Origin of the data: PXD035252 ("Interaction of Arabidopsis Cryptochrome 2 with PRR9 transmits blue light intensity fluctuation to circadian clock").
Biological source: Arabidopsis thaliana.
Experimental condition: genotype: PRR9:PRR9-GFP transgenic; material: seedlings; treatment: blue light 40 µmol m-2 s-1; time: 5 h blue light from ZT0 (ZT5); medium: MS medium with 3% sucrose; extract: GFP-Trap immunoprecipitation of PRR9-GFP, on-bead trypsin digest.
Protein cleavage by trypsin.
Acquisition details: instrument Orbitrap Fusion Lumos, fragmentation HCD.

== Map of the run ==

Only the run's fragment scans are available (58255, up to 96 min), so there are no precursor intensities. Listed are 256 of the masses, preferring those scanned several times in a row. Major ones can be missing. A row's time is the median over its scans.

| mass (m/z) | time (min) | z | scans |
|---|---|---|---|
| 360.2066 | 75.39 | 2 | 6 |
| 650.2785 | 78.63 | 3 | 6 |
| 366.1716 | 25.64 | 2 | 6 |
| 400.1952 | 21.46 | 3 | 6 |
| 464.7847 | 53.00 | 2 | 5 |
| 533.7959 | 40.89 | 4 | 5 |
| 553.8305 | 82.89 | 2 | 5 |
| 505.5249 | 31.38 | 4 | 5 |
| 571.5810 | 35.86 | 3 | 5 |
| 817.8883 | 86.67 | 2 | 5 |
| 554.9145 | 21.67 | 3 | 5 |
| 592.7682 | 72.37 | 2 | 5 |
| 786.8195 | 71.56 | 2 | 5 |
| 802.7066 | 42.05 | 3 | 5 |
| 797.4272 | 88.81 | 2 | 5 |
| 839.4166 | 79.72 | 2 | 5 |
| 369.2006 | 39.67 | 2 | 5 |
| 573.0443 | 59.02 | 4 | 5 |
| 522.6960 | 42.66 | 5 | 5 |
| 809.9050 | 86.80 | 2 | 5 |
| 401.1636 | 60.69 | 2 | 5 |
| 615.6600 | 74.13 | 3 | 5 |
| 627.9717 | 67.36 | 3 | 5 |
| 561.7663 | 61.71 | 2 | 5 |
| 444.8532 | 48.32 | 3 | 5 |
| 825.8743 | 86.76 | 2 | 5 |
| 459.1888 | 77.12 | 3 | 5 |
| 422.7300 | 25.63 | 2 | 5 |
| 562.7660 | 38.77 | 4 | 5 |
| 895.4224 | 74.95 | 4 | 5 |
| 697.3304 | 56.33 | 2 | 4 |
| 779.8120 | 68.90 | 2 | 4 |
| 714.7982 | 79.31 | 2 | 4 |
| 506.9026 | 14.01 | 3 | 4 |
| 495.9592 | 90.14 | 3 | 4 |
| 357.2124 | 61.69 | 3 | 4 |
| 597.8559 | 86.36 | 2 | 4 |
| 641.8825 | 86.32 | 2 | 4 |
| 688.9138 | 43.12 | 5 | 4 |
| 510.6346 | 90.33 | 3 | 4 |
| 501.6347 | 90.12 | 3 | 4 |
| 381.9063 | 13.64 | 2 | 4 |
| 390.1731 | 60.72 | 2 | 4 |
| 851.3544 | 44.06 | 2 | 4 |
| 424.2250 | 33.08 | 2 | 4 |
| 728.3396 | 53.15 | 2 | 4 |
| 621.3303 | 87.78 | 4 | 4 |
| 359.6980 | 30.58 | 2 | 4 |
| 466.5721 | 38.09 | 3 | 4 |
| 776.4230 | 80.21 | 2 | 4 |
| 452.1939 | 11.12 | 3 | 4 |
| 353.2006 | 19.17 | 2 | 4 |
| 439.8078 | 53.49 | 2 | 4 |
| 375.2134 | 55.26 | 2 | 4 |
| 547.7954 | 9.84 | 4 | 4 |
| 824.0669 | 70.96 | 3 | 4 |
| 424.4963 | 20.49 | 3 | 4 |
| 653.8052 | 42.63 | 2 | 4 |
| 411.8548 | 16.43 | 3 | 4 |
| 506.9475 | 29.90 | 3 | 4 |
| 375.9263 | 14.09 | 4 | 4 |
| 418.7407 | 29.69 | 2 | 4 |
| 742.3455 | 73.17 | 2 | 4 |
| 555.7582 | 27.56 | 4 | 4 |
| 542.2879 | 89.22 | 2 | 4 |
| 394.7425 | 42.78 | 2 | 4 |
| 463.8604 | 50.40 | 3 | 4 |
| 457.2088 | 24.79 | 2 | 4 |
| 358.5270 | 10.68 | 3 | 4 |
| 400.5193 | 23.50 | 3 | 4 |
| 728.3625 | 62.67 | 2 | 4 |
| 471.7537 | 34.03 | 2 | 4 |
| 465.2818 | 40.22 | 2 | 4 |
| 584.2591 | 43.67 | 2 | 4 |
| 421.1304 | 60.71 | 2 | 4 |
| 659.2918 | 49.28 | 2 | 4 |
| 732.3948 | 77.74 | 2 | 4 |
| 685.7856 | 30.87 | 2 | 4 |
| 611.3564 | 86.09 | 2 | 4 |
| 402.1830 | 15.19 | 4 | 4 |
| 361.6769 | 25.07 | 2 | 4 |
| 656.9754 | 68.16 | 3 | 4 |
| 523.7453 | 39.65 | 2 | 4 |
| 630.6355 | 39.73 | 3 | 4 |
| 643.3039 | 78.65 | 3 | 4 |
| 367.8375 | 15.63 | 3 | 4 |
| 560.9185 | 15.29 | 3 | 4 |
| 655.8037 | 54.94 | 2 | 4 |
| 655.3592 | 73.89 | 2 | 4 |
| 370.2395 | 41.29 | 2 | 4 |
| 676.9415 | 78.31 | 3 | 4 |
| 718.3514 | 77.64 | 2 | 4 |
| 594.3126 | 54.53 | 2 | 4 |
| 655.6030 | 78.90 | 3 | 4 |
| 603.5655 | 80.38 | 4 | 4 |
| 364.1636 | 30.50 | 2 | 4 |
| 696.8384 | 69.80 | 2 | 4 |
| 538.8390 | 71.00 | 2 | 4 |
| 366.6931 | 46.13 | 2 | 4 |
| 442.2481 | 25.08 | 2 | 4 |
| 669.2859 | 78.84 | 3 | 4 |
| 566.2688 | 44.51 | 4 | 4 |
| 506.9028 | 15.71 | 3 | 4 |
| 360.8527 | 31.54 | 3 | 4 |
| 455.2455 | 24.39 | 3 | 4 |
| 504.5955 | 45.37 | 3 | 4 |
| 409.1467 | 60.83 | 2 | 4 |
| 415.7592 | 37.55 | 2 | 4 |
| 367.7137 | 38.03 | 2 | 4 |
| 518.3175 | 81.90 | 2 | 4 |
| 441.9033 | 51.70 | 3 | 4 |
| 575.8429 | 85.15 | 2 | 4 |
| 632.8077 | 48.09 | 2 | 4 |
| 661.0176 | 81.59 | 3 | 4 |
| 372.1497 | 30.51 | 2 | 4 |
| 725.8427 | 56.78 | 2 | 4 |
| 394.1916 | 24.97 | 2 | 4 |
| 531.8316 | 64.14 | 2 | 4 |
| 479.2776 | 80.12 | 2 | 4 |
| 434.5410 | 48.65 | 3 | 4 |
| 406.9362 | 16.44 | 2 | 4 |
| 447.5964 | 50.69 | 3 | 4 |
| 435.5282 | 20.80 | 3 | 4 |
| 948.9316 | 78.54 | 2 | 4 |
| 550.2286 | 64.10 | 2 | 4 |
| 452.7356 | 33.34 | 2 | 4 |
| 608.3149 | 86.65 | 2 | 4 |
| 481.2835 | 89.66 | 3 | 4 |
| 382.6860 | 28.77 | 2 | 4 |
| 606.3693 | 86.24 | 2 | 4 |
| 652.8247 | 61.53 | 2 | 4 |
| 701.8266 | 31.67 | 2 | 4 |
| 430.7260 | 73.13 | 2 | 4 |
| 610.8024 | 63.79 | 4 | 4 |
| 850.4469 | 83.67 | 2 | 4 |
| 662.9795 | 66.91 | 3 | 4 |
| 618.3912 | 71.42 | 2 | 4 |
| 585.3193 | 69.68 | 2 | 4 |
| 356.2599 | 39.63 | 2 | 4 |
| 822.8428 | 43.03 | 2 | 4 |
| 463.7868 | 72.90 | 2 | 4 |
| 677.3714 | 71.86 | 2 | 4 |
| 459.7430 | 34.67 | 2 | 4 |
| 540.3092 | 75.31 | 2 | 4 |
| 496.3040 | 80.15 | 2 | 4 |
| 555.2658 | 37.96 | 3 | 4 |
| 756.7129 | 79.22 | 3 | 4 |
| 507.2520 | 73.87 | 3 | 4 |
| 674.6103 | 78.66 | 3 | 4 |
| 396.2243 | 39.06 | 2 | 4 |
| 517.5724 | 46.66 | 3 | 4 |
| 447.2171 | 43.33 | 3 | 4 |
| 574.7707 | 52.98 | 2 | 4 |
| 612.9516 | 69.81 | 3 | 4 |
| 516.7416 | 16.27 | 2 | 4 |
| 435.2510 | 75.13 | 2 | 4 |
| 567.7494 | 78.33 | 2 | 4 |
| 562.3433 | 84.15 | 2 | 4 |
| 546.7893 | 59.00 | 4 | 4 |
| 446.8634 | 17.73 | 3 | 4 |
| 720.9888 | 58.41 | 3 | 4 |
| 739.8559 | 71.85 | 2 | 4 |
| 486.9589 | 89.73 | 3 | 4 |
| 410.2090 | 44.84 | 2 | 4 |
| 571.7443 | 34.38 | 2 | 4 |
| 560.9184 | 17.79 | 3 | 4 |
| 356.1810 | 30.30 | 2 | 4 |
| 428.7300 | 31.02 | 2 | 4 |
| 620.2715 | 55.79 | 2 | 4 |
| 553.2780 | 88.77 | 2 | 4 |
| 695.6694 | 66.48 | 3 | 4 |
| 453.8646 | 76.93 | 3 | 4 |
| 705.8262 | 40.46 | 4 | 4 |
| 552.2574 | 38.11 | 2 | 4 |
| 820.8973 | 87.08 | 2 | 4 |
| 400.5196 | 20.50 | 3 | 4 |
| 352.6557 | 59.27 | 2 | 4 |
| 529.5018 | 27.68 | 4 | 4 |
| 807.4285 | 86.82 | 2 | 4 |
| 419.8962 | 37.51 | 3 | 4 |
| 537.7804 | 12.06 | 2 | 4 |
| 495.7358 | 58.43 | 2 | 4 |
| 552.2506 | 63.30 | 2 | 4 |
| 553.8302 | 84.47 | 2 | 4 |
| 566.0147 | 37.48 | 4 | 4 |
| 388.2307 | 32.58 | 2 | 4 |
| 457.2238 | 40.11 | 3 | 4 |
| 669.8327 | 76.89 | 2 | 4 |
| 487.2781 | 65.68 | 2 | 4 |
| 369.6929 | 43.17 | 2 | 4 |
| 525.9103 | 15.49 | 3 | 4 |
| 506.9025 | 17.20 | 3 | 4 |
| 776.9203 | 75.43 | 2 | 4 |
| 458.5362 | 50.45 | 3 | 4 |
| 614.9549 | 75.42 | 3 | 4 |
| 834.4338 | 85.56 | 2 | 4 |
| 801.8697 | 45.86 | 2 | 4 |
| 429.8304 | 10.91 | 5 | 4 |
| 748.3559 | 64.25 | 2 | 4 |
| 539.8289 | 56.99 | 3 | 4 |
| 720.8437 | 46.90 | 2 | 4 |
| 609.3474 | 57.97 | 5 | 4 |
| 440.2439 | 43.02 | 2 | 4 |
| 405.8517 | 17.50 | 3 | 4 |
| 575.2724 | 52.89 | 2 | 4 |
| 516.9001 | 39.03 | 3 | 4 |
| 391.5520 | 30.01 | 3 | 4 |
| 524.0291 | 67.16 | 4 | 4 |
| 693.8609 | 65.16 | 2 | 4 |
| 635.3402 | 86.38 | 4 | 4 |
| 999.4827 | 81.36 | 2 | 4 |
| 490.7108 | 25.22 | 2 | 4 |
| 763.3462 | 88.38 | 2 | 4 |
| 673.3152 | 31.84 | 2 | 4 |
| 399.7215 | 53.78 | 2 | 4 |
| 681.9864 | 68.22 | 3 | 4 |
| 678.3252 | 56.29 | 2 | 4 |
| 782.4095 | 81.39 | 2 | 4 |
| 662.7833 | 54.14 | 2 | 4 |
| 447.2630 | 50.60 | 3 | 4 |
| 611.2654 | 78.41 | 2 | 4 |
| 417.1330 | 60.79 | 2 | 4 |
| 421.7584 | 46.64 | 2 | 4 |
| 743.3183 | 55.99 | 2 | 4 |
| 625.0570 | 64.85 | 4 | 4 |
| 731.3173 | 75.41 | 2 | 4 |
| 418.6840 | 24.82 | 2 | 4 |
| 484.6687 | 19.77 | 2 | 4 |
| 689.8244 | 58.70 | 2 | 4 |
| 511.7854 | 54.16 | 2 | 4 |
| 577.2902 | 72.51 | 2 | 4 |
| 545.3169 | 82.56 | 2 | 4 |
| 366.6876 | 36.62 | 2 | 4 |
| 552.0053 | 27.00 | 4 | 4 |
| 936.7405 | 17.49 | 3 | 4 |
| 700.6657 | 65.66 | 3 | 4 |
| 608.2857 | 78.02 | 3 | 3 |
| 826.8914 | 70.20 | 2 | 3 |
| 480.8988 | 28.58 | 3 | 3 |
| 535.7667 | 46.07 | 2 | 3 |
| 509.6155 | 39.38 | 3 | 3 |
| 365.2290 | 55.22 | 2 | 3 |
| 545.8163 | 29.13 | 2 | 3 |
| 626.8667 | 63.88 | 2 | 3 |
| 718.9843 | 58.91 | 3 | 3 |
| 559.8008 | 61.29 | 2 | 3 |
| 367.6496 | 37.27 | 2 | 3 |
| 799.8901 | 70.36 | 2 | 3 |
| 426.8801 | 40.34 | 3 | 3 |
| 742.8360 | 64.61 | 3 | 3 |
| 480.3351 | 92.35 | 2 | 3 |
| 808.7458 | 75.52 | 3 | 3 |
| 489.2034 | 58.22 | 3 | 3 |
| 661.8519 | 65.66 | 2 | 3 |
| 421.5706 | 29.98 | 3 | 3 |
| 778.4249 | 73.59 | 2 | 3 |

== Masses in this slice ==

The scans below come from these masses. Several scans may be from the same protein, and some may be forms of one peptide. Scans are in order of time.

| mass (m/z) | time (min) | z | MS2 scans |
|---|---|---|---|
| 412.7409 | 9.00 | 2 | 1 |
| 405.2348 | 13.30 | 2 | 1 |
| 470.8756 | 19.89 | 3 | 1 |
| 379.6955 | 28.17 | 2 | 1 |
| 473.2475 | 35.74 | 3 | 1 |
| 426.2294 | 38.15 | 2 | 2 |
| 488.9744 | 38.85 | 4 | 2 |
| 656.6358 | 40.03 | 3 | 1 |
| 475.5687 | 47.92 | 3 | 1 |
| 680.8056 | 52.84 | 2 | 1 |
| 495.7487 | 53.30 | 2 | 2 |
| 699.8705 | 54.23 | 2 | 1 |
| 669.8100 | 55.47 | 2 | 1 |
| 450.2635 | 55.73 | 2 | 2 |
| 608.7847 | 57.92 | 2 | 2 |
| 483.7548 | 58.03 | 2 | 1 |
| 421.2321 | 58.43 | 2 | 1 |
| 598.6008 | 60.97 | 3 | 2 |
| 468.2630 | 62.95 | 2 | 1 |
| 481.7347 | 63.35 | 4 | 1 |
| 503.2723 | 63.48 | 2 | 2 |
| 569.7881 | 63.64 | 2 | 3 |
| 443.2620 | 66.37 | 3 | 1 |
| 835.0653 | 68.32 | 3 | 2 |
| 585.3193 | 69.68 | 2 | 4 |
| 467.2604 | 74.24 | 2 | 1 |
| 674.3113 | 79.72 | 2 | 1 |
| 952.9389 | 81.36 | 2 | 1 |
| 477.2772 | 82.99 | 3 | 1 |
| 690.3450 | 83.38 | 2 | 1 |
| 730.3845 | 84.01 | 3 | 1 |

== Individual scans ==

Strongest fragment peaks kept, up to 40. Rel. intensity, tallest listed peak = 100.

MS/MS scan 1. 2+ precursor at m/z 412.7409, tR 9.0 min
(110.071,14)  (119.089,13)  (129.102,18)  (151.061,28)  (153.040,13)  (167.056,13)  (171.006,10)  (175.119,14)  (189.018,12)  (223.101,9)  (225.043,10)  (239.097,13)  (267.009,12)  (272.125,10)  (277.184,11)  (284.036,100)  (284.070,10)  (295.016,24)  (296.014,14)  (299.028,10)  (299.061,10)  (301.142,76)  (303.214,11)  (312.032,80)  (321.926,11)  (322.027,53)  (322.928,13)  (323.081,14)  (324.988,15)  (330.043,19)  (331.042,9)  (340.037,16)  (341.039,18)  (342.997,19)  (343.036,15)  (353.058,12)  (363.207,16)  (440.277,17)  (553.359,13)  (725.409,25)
Annotation: 110.071 -> Imm-H; 129.102 -> a2; 175.119 -> y1; 272.125 -> b3; 277.184 -> y4²⁺; 303.214 -> y2; 363.207 -> y6²⁺; 440.277 -> y3; 553.359 -> y4; 725.409 -> y6
Best candidate: VGDIHKR
ID confidence: firm, 98%
Source protein: Putative ribosomal large subunit pseudouridine synthase SVR1, chloroplastic (SVR1, Q8L960)

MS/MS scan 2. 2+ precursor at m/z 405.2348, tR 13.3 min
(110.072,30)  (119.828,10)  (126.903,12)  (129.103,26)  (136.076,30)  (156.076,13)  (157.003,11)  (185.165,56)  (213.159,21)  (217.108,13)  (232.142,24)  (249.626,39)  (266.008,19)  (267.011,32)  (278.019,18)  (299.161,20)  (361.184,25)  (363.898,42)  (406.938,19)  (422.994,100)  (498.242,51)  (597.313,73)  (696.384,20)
Annotation: 110.072 -> Imm-H; 185.165 -> a2; 213.159 -> b2; 232.142 -> y2; 249.626 -> y4²⁺; 299.161 -> y5²⁺; 361.184 -> y3; 498.242 -> y4; 597.313 -> y5; 696.384 -> y6
Best candidate: IVVHEGR
ID confidence: firm, 98%
Source protein: Putative ribosomal large subunit pseudouridine synthase SVR1, chloroplastic (SVR1, Q8L960)

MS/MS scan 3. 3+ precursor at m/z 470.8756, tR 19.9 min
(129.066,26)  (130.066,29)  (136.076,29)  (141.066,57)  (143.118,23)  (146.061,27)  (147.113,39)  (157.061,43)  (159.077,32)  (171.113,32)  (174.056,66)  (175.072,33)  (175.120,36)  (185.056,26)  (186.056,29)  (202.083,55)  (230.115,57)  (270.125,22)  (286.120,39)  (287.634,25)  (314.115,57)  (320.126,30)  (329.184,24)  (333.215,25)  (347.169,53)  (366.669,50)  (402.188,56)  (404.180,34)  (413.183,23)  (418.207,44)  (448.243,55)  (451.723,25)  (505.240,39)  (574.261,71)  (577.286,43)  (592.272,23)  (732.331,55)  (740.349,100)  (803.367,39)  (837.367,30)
Annotation: 136.076 -> Imm-Y; 175.120 -> y1; 347.169 -> y3
Best candidate: GGGRGGGGGGYGGGGGDR as its M+3 isotope
ID confidence: speculative, 35%
Alternative assignments: another sequence or form (fair, 65%)
Source protein: Transcription initiation factor TFIID subunit 15b (TAF15B, Q94KD0), if the peptide is right

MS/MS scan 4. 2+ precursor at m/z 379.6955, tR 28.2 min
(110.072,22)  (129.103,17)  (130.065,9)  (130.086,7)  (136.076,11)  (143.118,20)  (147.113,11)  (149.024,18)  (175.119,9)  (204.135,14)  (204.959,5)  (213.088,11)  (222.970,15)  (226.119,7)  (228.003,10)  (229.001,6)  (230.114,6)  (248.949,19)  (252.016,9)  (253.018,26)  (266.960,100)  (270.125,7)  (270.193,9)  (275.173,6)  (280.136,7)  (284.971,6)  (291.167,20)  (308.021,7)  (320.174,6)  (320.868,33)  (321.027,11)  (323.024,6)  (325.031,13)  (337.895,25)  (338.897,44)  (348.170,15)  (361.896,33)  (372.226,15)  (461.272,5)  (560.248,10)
Annotation: 129.103 -> y1-H2O; 130.086 -> y1-NH3; 147.113 -> y1; 275.173 -> y3; 372.226 -> y4
Best candidate: EWAPGAK
ID confidence: good, 90%
Source protein: 1,4-alpha-glucan-branching enzyme 2-2, chloroplastic/amyloplastic (SBE2.2, Q9LZS3) (or a close relative)

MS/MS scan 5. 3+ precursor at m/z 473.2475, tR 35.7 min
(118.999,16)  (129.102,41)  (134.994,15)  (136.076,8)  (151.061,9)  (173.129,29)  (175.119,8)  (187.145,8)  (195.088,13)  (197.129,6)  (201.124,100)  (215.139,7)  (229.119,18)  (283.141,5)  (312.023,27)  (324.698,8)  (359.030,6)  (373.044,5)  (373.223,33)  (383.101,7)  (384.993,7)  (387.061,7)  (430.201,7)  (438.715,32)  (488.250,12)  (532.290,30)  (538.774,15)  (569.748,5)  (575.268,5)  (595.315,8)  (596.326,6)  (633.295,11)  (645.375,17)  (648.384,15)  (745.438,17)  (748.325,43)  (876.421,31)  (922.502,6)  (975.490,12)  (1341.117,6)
Annotation: 175.119 -> y1; 187.145 -> IT-CO internal; 197.129 -> IT-H2O internal; 201.124 -> a2; 215.139 -> IT internal; 229.119 -> b2; 430.201 -> y7-NH3²⁺; 438.715 -> y7²⁺; 488.250 -> y8²⁺; 538.774 -> y9²⁺; 595.315 -> y10²⁺; 633.295 -> y5; 748.325 -> y6; 876.421 -> y7; 975.490 -> y8
Best candidate: DIITVKDEQNSR
ID confidence: firm, 99%
Source protein: Small ribosomal subunit protein uS4c (rps4, P56799)

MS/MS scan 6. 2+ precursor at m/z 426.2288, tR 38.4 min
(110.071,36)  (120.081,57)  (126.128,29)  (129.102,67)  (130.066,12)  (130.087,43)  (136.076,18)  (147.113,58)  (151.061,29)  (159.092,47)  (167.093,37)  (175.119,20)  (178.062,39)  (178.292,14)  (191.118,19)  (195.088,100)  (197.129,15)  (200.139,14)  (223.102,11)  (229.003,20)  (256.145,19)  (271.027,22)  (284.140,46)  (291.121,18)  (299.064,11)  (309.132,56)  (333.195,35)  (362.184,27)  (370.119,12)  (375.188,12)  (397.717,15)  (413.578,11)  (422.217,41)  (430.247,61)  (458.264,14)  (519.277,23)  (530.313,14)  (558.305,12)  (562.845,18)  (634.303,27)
Annotation: 110.071 -> Imm-H; 129.102 -> y1-H2O; 130.087 -> y1-NH3; 147.113 -> y1; 159.092 -> Imm-W; 167.093 -> a2; 195.088 -> b2; 256.145 -> PW-CO internal; 284.140 -> PW internal; 291.121 -> b3-H2O; 309.132 -> b3; 333.195 -> y2; 397.717 -> y6²⁺; 422.217 -> b4; 430.247 -> y3; 519.277 -> b5
Best candidate: GHNLPWK
ID confidence: firm, 98%
Source protein: Protein indeterminate-domain 5, chloroplastic (IDD5, Q9ZUL3) (or a close relative)

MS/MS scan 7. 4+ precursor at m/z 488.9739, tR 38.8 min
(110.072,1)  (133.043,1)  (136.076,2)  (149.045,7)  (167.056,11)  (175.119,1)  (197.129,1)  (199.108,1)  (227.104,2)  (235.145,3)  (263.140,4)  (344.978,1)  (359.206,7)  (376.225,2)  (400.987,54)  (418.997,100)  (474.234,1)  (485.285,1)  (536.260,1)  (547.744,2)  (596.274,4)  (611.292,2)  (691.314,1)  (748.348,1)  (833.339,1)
Annotation: 110.072 -> Imm-H; 133.043 -> Imm-C(cam); 136.076 -> Imm-Y; 175.119 -> y1; 235.145 -> a2; 263.140 -> b2; 359.206 -> y3; 376.225 -> b3; 474.234 -> y4; 536.260 -> b4; 547.744 -> y9²⁺; 596.274 -> y10²⁺; 611.292 -> y5; 748.348 -> y6
Best candidate: VYLC[Carbamidomethyl]PEPSC[Carbamidomethyl]VHHDPSR
ID confidence: good, 90%
Source protein: Protein indeterminate-domain 5, chloroplastic (IDD5, Q9ZUL3)

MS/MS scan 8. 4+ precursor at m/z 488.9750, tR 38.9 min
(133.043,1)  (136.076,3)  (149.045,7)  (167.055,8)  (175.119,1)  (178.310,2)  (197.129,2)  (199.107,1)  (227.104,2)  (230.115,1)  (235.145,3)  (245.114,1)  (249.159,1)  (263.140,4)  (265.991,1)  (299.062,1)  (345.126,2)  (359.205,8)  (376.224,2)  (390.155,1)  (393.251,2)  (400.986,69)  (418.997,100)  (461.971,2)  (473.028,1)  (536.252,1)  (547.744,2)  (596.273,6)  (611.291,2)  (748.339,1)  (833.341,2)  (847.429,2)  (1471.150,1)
Same precursor as scan 7 and at about the same time. The peaks in common include scan 7's b2, b3, b4, y1, y3, y5, y9²⁺ and y10²⁺.
Annotation: 133.043 -> Imm-C(cam); 136.076 -> Imm-Y; 175.119 -> y1; 235.145 -> a2; 263.140 -> b2; 359.205 -> y3; 376.224 -> b3; 536.252 -> b4; 547.744 -> y9²⁺; 596.273 -> y10²⁺; 611.291 -> y5
Best candidate: VYLC[Carbamidomethyl]PEPSC[Carbamidomethyl]VHHDPSR
ID confidence: good, 90%
Source protein: Protein indeterminate-domain 5, chloroplastic (IDD5, Q9ZUL3)

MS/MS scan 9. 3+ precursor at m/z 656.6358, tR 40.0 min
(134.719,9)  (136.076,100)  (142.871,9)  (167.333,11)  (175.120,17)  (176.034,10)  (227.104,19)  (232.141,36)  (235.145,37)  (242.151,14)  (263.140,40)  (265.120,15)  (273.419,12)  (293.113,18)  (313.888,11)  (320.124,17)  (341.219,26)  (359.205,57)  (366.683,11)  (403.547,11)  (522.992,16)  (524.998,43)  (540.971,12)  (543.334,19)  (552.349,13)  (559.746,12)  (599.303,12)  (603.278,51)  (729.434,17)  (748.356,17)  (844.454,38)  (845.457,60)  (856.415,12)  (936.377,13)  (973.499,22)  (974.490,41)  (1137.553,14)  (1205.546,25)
Annotation: 136.076 -> Imm-Y; 175.120 -> y1; 235.145 -> a2; 263.140 -> b2; 359.205 -> y3; 603.278 -> y10²⁺; 748.356 -> y6; 1205.546 -> y10
Best candidate: VYLC[Carbamidomethyl]PEPTC[Carbamidomethyl]VHHDPSR as its M+1 isotope
ID confidence: good, 85%
Alternative assignments: another sequence or form (speculative, 15%)
Source protein: Protein indeterminate-domain 4, chloroplastic (IDD4, Q8GYC1)

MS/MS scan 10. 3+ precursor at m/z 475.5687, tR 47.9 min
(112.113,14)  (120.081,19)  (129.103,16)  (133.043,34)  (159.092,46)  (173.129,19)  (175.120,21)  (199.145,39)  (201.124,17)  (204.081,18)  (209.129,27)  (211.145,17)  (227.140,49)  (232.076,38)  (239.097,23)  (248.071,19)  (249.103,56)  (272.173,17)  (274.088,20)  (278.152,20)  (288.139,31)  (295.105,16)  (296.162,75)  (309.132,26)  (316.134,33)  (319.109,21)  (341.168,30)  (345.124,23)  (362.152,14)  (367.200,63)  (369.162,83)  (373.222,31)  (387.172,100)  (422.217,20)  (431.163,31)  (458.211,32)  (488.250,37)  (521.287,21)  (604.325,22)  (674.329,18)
Annotation: 159.092 -> Imm-W; 175.120 -> y1; 272.173 -> y2; 309.132 -> b2; 373.222 -> y3; 422.217 -> b3; 488.250 -> y4; 521.287 -> b4; 604.325 -> b5-H2O; 674.329 -> y5
Best candidate: NH[Carbamidomethyl]IVTEWDTPR
ID confidence: tentative, 40%
Alternative assignments: [Carbamidomethyl]-NHIVTEWDTPR (speculative, 35%); another sequence or form (speculative, 25%)
These differ only in where the modification sits.
Source protein: Glycolate oxidase 2 (GLO2, Q9LRS0), if the peptide is right

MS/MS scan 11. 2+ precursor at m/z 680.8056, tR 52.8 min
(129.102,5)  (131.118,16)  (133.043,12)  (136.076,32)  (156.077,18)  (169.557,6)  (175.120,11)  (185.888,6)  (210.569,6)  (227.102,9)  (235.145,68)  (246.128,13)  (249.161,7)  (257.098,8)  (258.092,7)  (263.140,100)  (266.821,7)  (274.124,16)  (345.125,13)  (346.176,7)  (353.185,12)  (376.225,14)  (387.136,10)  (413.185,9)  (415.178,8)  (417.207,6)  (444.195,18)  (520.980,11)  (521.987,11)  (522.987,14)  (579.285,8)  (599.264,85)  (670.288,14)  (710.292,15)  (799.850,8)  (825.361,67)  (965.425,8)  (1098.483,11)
Relative to scan 7, this peptide measures about 592.27 Da lighter. Shared peaks include that scan's b2 and b3. Moved by the same mass: scan 7's y6 to 156.077 (y1 here).
Annotation: 133.043 -> Imm-C(cam); 136.076 -> Imm-Y; 156.077 -> y1; 227.102 -> PE internal; 235.145 -> a2; 246.128 -> LC[Carbamidomethyl]-CO internal; 258.092 -> C[Carbamidomethyl]P internal; 263.140 -> b2; 274.124 -> LC[Carbamidomethyl] internal; 345.125 -> PSC[Carbamidomethyl] internal; 376.225 -> b3; 387.136 -> C[Carbamidomethyl]PE internal; 413.185 -> y7²⁺; 415.178 -> y3; 444.195 -> PSC[Carbamidomethyl]V internal; 599.264 -> y5; 670.288 -> PEPSC[Carbamidomethyl]V internal; 710.292 -> y6-H2O; 825.361 -> y7; 1098.483 -> y9
Best candidate: VYLC[Carbamidomethyl]PEPSC[Carbamidomethyl]VH
ID confidence: firm, 99%
Source protein: Protein indeterminate-domain 5, chloroplastic (IDD5, Q9ZUL3) (or a close relative)

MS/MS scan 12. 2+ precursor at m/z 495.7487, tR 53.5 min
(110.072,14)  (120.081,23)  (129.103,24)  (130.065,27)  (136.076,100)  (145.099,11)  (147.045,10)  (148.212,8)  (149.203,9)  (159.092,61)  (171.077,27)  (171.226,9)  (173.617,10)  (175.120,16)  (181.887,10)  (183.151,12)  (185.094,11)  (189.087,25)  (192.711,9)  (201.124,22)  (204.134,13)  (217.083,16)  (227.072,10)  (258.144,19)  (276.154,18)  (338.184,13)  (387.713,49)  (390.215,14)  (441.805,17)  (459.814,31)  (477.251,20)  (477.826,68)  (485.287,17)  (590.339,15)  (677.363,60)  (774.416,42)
Annotation: 129.103 -> y1-H2O; 159.092 -> Imm-W; 189.087 -> a2; 204.134 -> y2; 217.083 -> b2; 387.713 -> y7²⁺; 390.215 -> y3; 477.251 -> y4; 590.339 -> y5; 677.363 -> y6; 774.416 -> y7
Best candidate: TDPSLSWGK
ID confidence: firm, 99%
Source protein: Uncharacterized protein F14G9.10 (F14G9.10, Q9C7K4)

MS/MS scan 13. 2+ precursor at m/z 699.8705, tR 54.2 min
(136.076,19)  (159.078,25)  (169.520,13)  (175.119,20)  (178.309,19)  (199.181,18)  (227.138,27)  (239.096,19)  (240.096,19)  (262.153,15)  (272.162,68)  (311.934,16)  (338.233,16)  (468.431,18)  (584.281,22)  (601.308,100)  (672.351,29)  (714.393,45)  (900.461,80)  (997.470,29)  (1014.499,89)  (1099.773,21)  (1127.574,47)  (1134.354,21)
Annotation: 159.078 -> b2; 175.119 -> y1; 262.153 -> y2; 272.162 -> b3; 584.281 -> y5-NH3; 601.308 -> y5; 714.393 -> y6; 900.461 -> y8; 997.470 -> y9-NH3; 1014.499 -> y9; 1127.574 -> y10
Best candidate: SAILNGELPQNSR
ID confidence: firm, 99%
Source protein: DEAD-box ATP-dependent RNA helicase 16 (RH16, Q9SW44)

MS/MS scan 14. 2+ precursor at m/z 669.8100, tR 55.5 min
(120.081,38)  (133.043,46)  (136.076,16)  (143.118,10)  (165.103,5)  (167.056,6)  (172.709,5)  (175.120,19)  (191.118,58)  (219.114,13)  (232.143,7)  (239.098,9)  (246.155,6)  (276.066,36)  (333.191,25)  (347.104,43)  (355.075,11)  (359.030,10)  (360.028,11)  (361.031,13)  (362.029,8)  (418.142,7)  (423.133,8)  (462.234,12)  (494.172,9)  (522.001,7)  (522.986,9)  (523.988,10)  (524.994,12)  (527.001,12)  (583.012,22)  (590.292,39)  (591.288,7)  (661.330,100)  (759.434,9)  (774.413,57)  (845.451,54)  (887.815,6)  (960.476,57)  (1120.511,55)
Annotation: 120.081 -> Imm-F; 133.043 -> Imm-C(cam); 175.120 -> y1; 191.118 -> a2; 219.114 -> b2; 246.155 -> y2; 276.066 -> C[Carbamidomethyl]D internal; 333.191 -> y3; 347.104 -> C[Carbamidomethyl]DA internal; 423.133 -> FC[Carbamidomethyl]D internal; 462.234 -> y4; 494.172 -> b4; 590.292 -> y5; 661.330 -> y6; 774.413 -> y7; 845.451 -> y8; 960.476 -> y9; 1120.511 -> y10
Best candidate: AFC[Carbamidomethyl]DALAQESAR
ID confidence: firm, 99%
Source protein: Protein indeterminate-domain 5, chloroplastic (IDD5, Q9ZUL3)

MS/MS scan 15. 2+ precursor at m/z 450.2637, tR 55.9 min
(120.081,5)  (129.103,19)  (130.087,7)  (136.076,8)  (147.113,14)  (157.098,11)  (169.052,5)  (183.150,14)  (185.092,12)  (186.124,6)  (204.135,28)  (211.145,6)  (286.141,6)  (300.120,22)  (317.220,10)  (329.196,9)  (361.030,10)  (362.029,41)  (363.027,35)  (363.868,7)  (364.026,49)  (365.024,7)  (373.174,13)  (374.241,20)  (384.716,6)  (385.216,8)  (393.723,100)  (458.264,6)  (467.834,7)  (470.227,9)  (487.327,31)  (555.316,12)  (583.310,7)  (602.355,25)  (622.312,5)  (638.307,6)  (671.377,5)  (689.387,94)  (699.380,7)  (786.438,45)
Annotation: 129.103 -> y1-H2O; 130.087 -> y1-NH3; 147.113 -> y1; 157.098 -> PS-CO internal; 183.150 -> a2; 185.092 -> PS internal; 186.124 -> y2-H2O; 204.135 -> y2; 211.145 -> b2; 286.141 -> DLG internal; 300.120 -> PSD internal; 317.220 -> y3; 373.174 -> SDLG internal; 374.241 -> y4; 384.716 -> y8-H2O²⁺; 393.723 -> y8²⁺; 470.227 -> PSDLG internal; 487.327 -> y5; 555.316 -> a6; 583.310 -> b6; 602.355 -> y6; 671.377 -> y7-H2O; 689.387 -> y7; 786.438 -> y8
Best candidate: LPSDLGLGK
ID confidence: firm, 99%
Source protein: Putative ribosomal large subunit pseudouridine synthase SVR1, chloroplastic (SVR1, Q8L960)

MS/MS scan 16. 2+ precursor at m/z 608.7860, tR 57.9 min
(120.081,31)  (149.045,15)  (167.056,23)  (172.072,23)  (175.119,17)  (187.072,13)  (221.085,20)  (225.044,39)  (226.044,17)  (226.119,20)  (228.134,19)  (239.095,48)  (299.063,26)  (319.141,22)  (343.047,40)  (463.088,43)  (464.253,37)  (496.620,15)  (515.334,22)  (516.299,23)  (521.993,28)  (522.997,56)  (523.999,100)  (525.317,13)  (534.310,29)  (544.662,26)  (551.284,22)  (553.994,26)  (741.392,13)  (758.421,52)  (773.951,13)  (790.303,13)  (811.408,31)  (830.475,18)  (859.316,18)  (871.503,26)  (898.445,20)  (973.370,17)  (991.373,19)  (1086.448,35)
Annotation: 120.081 -> Imm-F; 172.072 -> b2; 319.141 -> b3; 464.253 -> y4; 551.284 -> y5; 811.408 -> y7; 898.445 -> y8
Best candidate: NGFSPYSPYGK
ID confidence: firm, 99%
Source protein: DEAD-box ATP-dependent RNA helicase 51 (RH51, Q9LIH9)

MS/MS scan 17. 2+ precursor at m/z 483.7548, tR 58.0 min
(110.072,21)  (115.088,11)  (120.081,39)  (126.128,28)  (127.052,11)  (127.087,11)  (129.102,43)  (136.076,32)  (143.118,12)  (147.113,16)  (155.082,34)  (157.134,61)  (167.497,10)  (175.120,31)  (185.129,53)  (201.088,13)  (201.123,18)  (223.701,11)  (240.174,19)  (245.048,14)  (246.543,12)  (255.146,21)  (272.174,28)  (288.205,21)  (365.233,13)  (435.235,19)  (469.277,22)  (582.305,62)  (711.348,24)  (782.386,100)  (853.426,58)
Annotation: 120.081 -> Imm-F; 136.076 -> Imm-Y; 157.134 -> a2; 175.120 -> y1; 185.129 -> b2; 201.088 -> AE internal; 255.146 -> y2-NH3; 272.174 -> y2; 435.235 -> y3; 582.305 -> y4; 711.348 -> y5; 782.386 -> y6; 853.426 -> y7
Best candidate: LAAEFYPR
ID confidence: firm, 99%
Source protein: Thioredoxin-like 3-2, chloroplastic (WCRKC2, Q8VZT6)

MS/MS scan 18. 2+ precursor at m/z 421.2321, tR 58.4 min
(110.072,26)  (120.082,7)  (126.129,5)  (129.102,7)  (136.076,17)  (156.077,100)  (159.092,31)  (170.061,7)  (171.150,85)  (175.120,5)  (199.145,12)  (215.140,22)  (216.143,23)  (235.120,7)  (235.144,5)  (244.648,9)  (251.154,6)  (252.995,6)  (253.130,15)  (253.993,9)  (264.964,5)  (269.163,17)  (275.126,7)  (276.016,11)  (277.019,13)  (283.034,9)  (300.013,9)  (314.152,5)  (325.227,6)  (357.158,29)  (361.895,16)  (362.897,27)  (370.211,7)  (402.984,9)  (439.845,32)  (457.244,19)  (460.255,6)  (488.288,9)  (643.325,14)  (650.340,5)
Annotation: 110.072 -> Imm-H; 156.077 -> y1; 159.092 -> Imm-W; 171.150 -> a2; 199.145 -> b2; 215.140 -> TL internal; 251.154 -> y2-H2O; 269.163 -> y2; 370.211 -> y3; 457.244 -> y4; 643.325 -> y5
Best candidate: VVWSTLH
ID confidence: firm, 99%
Source protein: Nucleolar protein (At1g63810, Q0WVM5)

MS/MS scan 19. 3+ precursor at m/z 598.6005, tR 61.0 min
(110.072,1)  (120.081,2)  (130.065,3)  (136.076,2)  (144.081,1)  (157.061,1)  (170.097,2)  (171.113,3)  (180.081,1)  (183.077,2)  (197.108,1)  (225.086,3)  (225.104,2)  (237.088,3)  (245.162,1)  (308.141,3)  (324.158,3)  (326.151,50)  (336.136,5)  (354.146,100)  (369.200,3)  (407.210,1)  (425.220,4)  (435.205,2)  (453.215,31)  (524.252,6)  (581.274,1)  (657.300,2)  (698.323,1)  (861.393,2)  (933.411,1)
Annotation: 110.072 -> Imm-H; 120.081 -> Imm-F; 136.076 -> Imm-Y; 369.200 -> y2; 657.300 -> b6; 698.323 -> y5; 861.393 -> y6; 933.411 -> b8
Best candidate: HGYIGEFEYVDDH[Carbamidomethyl]R
ID confidence: tentative, 40%
Alternative assignments: another sequence or form (tentative, 60%)
Source protein: Small ribosomal subunit protein uS8z/uS8w (RPS15AA, P42798) (or a close relative), if the peptide is right

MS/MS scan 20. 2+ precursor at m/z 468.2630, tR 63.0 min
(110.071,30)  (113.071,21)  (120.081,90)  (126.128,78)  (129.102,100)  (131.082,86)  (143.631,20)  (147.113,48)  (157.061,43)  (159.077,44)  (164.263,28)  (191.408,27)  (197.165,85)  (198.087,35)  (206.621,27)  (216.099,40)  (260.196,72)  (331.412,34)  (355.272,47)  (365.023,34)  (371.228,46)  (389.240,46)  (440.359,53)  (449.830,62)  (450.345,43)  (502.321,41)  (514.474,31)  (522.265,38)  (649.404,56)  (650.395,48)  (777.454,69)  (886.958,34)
Annotation: 120.081 -> Imm-F; 129.102 -> y1-H2O; 131.082 -> a2; 147.113 -> y1; 159.077 -> b2; 198.087 -> b3-H2O; 216.099 -> b3; 260.196 -> y2; 371.228 -> y3-H2O; 389.240 -> y3; 502.321 -> y4; 649.404 -> y5; 777.454 -> y7
Best candidate: ASGAFIELK
ID confidence: firm, 99%
Source protein: Uncharacterized protein (A0MDK9)

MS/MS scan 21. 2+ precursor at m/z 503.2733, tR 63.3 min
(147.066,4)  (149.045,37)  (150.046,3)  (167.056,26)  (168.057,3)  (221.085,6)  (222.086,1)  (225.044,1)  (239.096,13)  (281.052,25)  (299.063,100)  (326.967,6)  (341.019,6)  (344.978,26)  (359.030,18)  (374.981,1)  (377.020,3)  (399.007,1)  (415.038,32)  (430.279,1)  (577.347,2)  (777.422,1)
Annotation: 430.279 -> y4; 577.347 -> y5; 777.422 -> y7
Best candidate: LDAEFGVVR
ID confidence: good, 90%
Source protein: DEAD-box ATP-dependent RNA helicase 16 (RH16, Q9SW44)

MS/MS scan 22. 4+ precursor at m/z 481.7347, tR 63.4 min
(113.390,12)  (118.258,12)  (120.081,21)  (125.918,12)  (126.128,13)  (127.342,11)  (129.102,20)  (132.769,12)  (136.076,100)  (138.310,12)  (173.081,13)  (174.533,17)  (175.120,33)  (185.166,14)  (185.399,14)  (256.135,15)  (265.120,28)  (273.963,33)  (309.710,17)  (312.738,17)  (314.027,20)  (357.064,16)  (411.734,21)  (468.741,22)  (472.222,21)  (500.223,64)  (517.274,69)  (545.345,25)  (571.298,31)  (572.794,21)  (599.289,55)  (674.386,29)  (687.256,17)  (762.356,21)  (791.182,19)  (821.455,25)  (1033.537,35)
Annotation: 120.081 -> Imm-F; 136.076 -> Imm-Y; 175.120 -> y1; 468.741 -> y7²⁺; 500.223 -> b4; 517.274 -> y8²⁺; 545.345 -> y4; 571.298 -> a5; 599.289 -> b5; 674.386 -> y5; 762.356 -> b6; 821.455 -> y6; 1033.537 -> y8
Best candidate: [Carbamidomethyl]-NRDGVYEPDFEKLER
ID confidence: fair, 70%
Alternative assignments: another sequence or form (speculative, 30%)
Source protein: Chlorophyll a-b binding protein, chloroplastic (AN1_LOCUS1714, A0A654EA44), if the peptide is right

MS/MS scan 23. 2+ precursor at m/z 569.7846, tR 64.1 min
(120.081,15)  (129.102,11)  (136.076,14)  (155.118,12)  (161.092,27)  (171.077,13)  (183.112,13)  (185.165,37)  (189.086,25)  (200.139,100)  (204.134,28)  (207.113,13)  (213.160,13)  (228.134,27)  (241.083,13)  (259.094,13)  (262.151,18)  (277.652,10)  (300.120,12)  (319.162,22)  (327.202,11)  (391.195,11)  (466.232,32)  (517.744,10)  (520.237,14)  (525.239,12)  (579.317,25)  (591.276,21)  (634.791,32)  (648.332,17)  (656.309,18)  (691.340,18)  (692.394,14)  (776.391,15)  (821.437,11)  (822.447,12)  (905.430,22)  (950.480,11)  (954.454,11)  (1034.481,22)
Annotation: 120.081 -> Imm-F; 129.102 -> y1-H2O; 161.092 -> a2; 171.077 -> b2-H2O; 189.086 -> b2; 204.134 -> y2; 300.120 -> b3-H2O; 319.162 -> y3; 466.232 -> y4; 579.317 -> y5; 692.394 -> y6; 821.437 -> y7; 950.480 -> y8
Best candidate: TSEELIFDGK
ID confidence: firm, 99%
Source protein: Putative ribosomal large subunit pseudouridine synthase SVR1, chloroplastic (SVR1, Q8L960)

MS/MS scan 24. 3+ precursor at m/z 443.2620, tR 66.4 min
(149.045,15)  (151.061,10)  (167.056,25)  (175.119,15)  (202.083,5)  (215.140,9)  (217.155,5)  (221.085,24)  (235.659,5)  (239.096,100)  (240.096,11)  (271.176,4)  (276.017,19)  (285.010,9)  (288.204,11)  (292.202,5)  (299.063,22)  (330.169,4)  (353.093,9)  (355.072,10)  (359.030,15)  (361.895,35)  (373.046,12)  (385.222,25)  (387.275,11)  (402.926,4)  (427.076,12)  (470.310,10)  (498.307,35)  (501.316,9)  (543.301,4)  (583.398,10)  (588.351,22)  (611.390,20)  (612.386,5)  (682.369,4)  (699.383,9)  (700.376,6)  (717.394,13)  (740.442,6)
Annotation: 175.119 -> y1; 271.176 -> y2-NH3; 288.204 -> y2; 330.169 -> IES internal; 385.222 -> b3; 387.275 -> y3; 470.310 -> a4; 498.307 -> b4; 501.316 -> y4; 583.398 -> a5; 588.351 -> y5; 611.390 -> b5; 699.383 -> y6-H2O; 700.376 -> y6-NH3; 717.394 -> y6; 740.442 -> b6
Best candidate: LRDLIESNVLR
ID confidence: firm, 99%
Source protein: DEAD-box ATP-dependent RNA helicase 5 (RH5, Q9C551)

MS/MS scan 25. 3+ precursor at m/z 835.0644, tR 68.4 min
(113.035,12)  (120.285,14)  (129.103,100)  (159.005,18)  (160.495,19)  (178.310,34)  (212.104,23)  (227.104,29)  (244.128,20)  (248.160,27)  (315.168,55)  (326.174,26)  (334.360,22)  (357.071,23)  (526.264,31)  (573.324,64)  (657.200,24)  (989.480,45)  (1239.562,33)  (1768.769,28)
Annotation: 129.103 -> y1-H2O; 248.160 -> y2; 315.168 -> b3; 326.174 -> PEV internal; 526.264 -> b5; 573.324 -> y5; 989.480 -> y9; 1239.562 -> b12
Best candidate: KADPNPASDVEDKFEESAPEVTK
ID confidence: good, 90%
Source protein: Uncharacterized protein F14G9.10 (F14G9.10, Q9C7K4)

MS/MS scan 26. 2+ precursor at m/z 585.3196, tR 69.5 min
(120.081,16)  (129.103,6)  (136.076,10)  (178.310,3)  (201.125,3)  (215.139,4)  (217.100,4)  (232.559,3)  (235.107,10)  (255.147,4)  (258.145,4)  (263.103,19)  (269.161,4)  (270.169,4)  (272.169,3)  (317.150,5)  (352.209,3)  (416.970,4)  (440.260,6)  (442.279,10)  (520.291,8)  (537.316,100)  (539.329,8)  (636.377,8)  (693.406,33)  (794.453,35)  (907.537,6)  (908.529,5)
Annotation: 120.081 -> Imm-F; 215.139 -> LT internal; 235.107 -> a2; 255.147 -> y2-NH3; 258.145 -> TGV internal; 263.103 -> b2; 269.161 -> y5²⁺; 272.169 -> y2; 440.260 -> y4; 520.291 -> y5-NH3; 537.316 -> y5; 693.406 -> y7; 794.453 -> y8; 907.537 -> y9
Best candidate: FDLTGVPPAPR
ID confidence: firm, 99%
Source protein: Heat shock 70 kDa protein BIP2 (BIP2, Q39043)

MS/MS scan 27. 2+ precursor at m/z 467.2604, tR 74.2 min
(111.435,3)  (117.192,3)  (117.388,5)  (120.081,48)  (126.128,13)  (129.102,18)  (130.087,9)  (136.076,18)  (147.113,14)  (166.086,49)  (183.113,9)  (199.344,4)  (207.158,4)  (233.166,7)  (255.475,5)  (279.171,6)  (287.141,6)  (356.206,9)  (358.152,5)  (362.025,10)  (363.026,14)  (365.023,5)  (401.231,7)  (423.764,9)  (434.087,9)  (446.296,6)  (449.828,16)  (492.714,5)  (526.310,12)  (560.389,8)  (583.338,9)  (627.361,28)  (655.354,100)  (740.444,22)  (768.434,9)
Annotation: 120.081 -> Imm-F; 166.086 -> y1; 279.171 -> y2; 356.206 -> b3; 526.310 -> b5; 627.361 -> a6; 655.354 -> b6; 740.444 -> a7; 768.434 -> b7
Best candidate: RAQLGEIF
ID confidence: good, 95%
Source protein: Photosystem II CP47 reaction center protein (psbB, P56777)

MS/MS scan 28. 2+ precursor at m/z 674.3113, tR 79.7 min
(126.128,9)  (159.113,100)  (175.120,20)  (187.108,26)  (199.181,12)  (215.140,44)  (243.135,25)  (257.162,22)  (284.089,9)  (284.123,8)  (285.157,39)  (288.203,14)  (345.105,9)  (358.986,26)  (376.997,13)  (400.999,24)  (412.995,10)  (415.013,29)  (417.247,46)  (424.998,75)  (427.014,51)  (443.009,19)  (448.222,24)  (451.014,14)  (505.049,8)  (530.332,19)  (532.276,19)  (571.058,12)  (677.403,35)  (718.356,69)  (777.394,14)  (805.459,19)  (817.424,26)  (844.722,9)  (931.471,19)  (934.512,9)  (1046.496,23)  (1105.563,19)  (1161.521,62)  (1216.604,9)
Annotation: 159.113 -> a2; 175.120 -> y1; 187.108 -> b2; 215.140 -> EI-CO internal; 243.135 -> EI internal; 284.123 -> b3-H2O; 288.203 -> y2; 345.105 -> DDN internal; 417.247 -> y3; 532.276 -> y4; 718.356 -> y5; 817.424 -> y6; 931.471 -> y7; 1046.496 -> y8; 1161.521 -> y9
Best candidate: SVDDNVWDEIR
ID confidence: firm, 99%
Source protein: Uncharacterized protein F14G9.10 (F14G9.10, Q9C7K4)

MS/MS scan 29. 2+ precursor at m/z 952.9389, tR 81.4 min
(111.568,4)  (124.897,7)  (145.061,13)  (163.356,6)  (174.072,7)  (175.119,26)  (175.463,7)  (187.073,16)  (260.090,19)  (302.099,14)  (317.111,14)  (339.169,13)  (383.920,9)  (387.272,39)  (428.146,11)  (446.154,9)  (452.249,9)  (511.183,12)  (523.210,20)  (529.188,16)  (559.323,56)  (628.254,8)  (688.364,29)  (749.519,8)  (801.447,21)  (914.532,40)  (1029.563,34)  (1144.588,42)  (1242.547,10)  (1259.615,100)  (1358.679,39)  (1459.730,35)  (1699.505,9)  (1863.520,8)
Annotation: 145.061 -> b2; 175.119 -> y1; 187.073 -> GE internal; 260.090 -> b3; 302.099 -> DGE internal; 317.111 -> b4; 387.272 -> y3; 428.146 -> b5-H2O; 446.154 -> b5; 529.188 -> b6-H2O; 559.323 -> y5; 628.254 -> b7-H2O; 688.364 -> y6; 801.447 -> y7; 914.532 -> y8; 1029.563 -> y9; 1144.588 -> y10; 1259.615 -> y11; 1358.679 -> y12; 1459.730 -> y13
Best candidate: SGDGETVDDDLLEGDIVR
ID confidence: firm, 99%
Source protein: Uncharacterized protein F14G9.10 (F14G9.10, Q9C7K4)

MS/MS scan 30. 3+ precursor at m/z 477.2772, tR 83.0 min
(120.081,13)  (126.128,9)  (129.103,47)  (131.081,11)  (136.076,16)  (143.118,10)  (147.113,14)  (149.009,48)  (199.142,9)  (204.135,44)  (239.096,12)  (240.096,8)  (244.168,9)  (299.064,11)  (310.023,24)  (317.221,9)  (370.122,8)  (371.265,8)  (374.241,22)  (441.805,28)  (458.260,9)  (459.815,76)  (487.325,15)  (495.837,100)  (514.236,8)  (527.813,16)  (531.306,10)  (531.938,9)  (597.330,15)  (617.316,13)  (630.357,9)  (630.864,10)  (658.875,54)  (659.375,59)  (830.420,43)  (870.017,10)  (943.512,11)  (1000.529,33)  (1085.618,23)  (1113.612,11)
Relative to scan 15, the neutral mass is about 530.30 Da heavier. Recurring here: that scan's y1, y2, y3, y4 and y5. Shifted by that mass, divided by the ion's charge: that scan's b6 to 1113.612 (b11 here), y8²⁺ to 658.875 (y13²⁺ here).
Annotation: 120.081 -> Imm-F; 129.103 -> y1-H2O; 143.118 -> a2; 147.113 -> y1; 204.135 -> y2; 244.168 -> y5²⁺; 317.221 -> y3; 374.241 -> y4; 487.325 -> y5; 531.306 -> b5; 630.357 -> y12²⁺; 630.864 -> y12²⁺ isotope; 658.875 -> y13²⁺; 659.375 -> y13²⁺ isotope; 943.512 -> b9; 1085.618 -> a11; 1113.612 -> b11
Best candidate: IGGFRLPSDLGLGK
ID confidence: firm, 99%
Source protein: Putative ribosomal large subunit pseudouridine synthase SVR1, chloroplastic (SVR1, Q8L960)

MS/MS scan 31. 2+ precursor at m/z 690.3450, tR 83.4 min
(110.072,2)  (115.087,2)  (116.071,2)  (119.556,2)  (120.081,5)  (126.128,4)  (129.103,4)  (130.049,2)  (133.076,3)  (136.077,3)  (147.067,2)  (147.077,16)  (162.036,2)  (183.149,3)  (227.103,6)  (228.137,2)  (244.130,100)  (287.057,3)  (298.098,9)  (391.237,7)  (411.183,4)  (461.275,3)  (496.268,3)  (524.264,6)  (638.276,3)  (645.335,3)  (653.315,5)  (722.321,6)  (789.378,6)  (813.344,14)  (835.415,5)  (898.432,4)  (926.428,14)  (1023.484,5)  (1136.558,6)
Annotation: 110.072 -> Imm-H; 130.049 -> y1-NH3; 147.077 -> y1; 227.103 -> y2-NH3; 244.130 -> y2; 298.098 -> b2; 411.183 -> b3; 524.264 -> b4; 653.315 -> b5; 813.344 -> b6; 898.432 -> a7; 926.428 -> b7; 1023.484 -> b8; 1136.558 -> b9
Best candidate: HC[Carbamidomethyl]LIEC[Carbamidomethyl]IPIPQ
ID confidence: firm, 99%
Source protein: Uncharacterized protein F14G9.10 (F14G9.10, Q9C7K4)

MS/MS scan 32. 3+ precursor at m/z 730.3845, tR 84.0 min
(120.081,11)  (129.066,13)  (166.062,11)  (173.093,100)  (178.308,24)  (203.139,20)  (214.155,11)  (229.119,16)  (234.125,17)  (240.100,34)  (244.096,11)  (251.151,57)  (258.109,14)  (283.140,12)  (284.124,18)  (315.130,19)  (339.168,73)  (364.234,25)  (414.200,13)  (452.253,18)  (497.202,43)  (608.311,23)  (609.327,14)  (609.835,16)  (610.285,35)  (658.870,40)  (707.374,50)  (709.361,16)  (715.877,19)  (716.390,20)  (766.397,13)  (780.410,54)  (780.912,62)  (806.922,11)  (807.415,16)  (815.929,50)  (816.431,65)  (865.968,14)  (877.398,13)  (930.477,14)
Annotation: 203.139 -> y2; 251.151 -> b2; 284.124 -> PEG internal; 315.130 -> NEA internal; 364.234 -> b3; 414.200 -> VNEA internal; 608.311 -> b5; 609.327 -> b11²⁺; 658.870 -> b12²⁺; 707.374 -> b6; 715.877 -> b13²⁺; 780.410 -> b14²⁺; 780.912 -> b14²⁺ isotope; 806.922 -> b15-H2O²⁺; 807.415 -> b15-NH3²⁺; 815.929 -> b15²⁺; 816.431 -> b15²⁺ isotope
Best candidate: LHLDEVKPEGVVNEAVEQIA
ID confidence: firm, 99%
Source protein: CobW C-terminal domain-containing protein (At1g80480, A0A654ESB2)

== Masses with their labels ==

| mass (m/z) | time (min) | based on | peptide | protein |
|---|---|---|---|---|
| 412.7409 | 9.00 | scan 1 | VGDIHKR | SVR1 |
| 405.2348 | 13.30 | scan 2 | IVVHEGR | SVR1 |
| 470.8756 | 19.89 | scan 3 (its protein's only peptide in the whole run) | GGGRGGGGGGYGGGGGDR as its M+3 isotope (only a guess) | TAF15B, if the peptide is right (rests on one peptide) |
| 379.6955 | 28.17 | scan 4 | EWAPGAK | SBE2.2 (or a close relative) |
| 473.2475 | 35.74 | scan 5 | DIITVKDEQNSR | rps4 |
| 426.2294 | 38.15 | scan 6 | GHNLPWK | IDD5 (or a close relative) |
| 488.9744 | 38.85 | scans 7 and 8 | VYLC[Carbamidomethyl]PEPSC[Carbamidomethyl]VHHDPSR | IDD5 |
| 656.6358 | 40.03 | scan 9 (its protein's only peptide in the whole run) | VYLC[Carbamidomethyl]PEPTC[Carbamidomethyl]VHHDPSR as its M+1 isotope | IDD4 (rests on one peptide) |
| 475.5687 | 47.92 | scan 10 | NH[Carbamidomethyl]IVTEWDTPR (only a guess) | GLO2, if the peptide is right |
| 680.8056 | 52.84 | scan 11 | VYLC[Carbamidomethyl]PEPSC[Carbamidomethyl]VH | IDD5 (or a close relative) |
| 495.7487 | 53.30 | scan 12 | TDPSLSWGK | F14G9.10 |
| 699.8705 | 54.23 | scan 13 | SAILNGELPQNSR | RH16 |
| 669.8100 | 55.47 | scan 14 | AFC[Carbamidomethyl]DALAQESAR | IDD5 |
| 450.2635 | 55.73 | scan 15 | LPSDLGLGK | SVR1 |
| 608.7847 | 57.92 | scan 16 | NGFSPYSPYGK | RH51 |
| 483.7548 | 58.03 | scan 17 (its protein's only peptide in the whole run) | LAAEFYPR | WCRKC2 (rests on one peptide) |
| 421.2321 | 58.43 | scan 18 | VVWSTLH | Nucleolar protein (Q0WVM5) |
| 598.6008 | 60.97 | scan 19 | HGYIGEFEYVDDH[Carbamidomethyl]R (only a guess) | RPS15AA (or a close relative), if the peptide is right |
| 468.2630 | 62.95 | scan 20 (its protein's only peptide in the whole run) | ASGAFIELK | Uncharacterized protein (A0MDK9) (rests on one peptide) |
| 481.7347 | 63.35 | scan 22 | [Carbamidomethyl]-NRDGVYEPDFEKLER (uncertain) | Chlorophyll a-b binding protein, chloroplastic (A0A654EA44), if the peptide is right |
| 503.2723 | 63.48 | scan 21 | LDAEFGVVR | RH16 |
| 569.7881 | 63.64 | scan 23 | TSEELIFDGK | SVR1 |
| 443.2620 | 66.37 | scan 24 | LRDLIESNVLR | RH5 |
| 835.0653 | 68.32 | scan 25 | KADPNPASDVEDKFEESAPEVTK | F14G9.10 |
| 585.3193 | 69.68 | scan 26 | FDLTGVPPAPR | BIP2 |
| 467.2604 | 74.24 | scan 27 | RAQLGEIF | psbB |
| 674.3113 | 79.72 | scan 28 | SVDDNVWDEIR | F14G9.10 |
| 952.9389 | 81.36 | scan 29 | SGDGETVDDDLLEGDIVR | F14G9.10 |
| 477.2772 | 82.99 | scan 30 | IGGFRLPSDLGLGK | SVR1 |
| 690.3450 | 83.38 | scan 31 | HC[Carbamidomethyl]LIEC[Carbamidomethyl]IPIPQ | F14G9.10 |
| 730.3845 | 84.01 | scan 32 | LHLDEVKPEGVVNEAVEQIA | CobW C-terminal domain-containing protein (A0A654ESB2) |

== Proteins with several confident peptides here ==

- Scans 1, 2, 15, 23 and 30: 5 peptides of Putative ribosomal large subunit pseudouridine synthase SVR1, chloroplastic (SVR1, Q8L960). These scans cover residues 176-185, 309-315, 352-358 and 381-394 of its 410 residues.
- Scans 6, 7, 8, 11 and 14: 4 peptides of Protein indeterminate-domain 5, chloroplastic (IDD5, Q9ZUL3). These scans cover residues 102-108, 121-136 and 203-214 of its 602 residues. 2 of the peptides could also come from a close relative.
- Scans 12, 25, 28, 29 and 31: 5 peptides of Uncharacterized protein F14G9.10 (F14G9.10, Q9C7K4). These scans cover residues 173-190, 204-226, 368-376, 634-644 and 676-686 of its 807 residues.
- Scans 13 and 21: 2 peptides of DEAD-box ATP-dependent RNA helicase 16 (RH16, Q9SW44). These scans cover residues 328-340 and 390-398 of its 626 residues.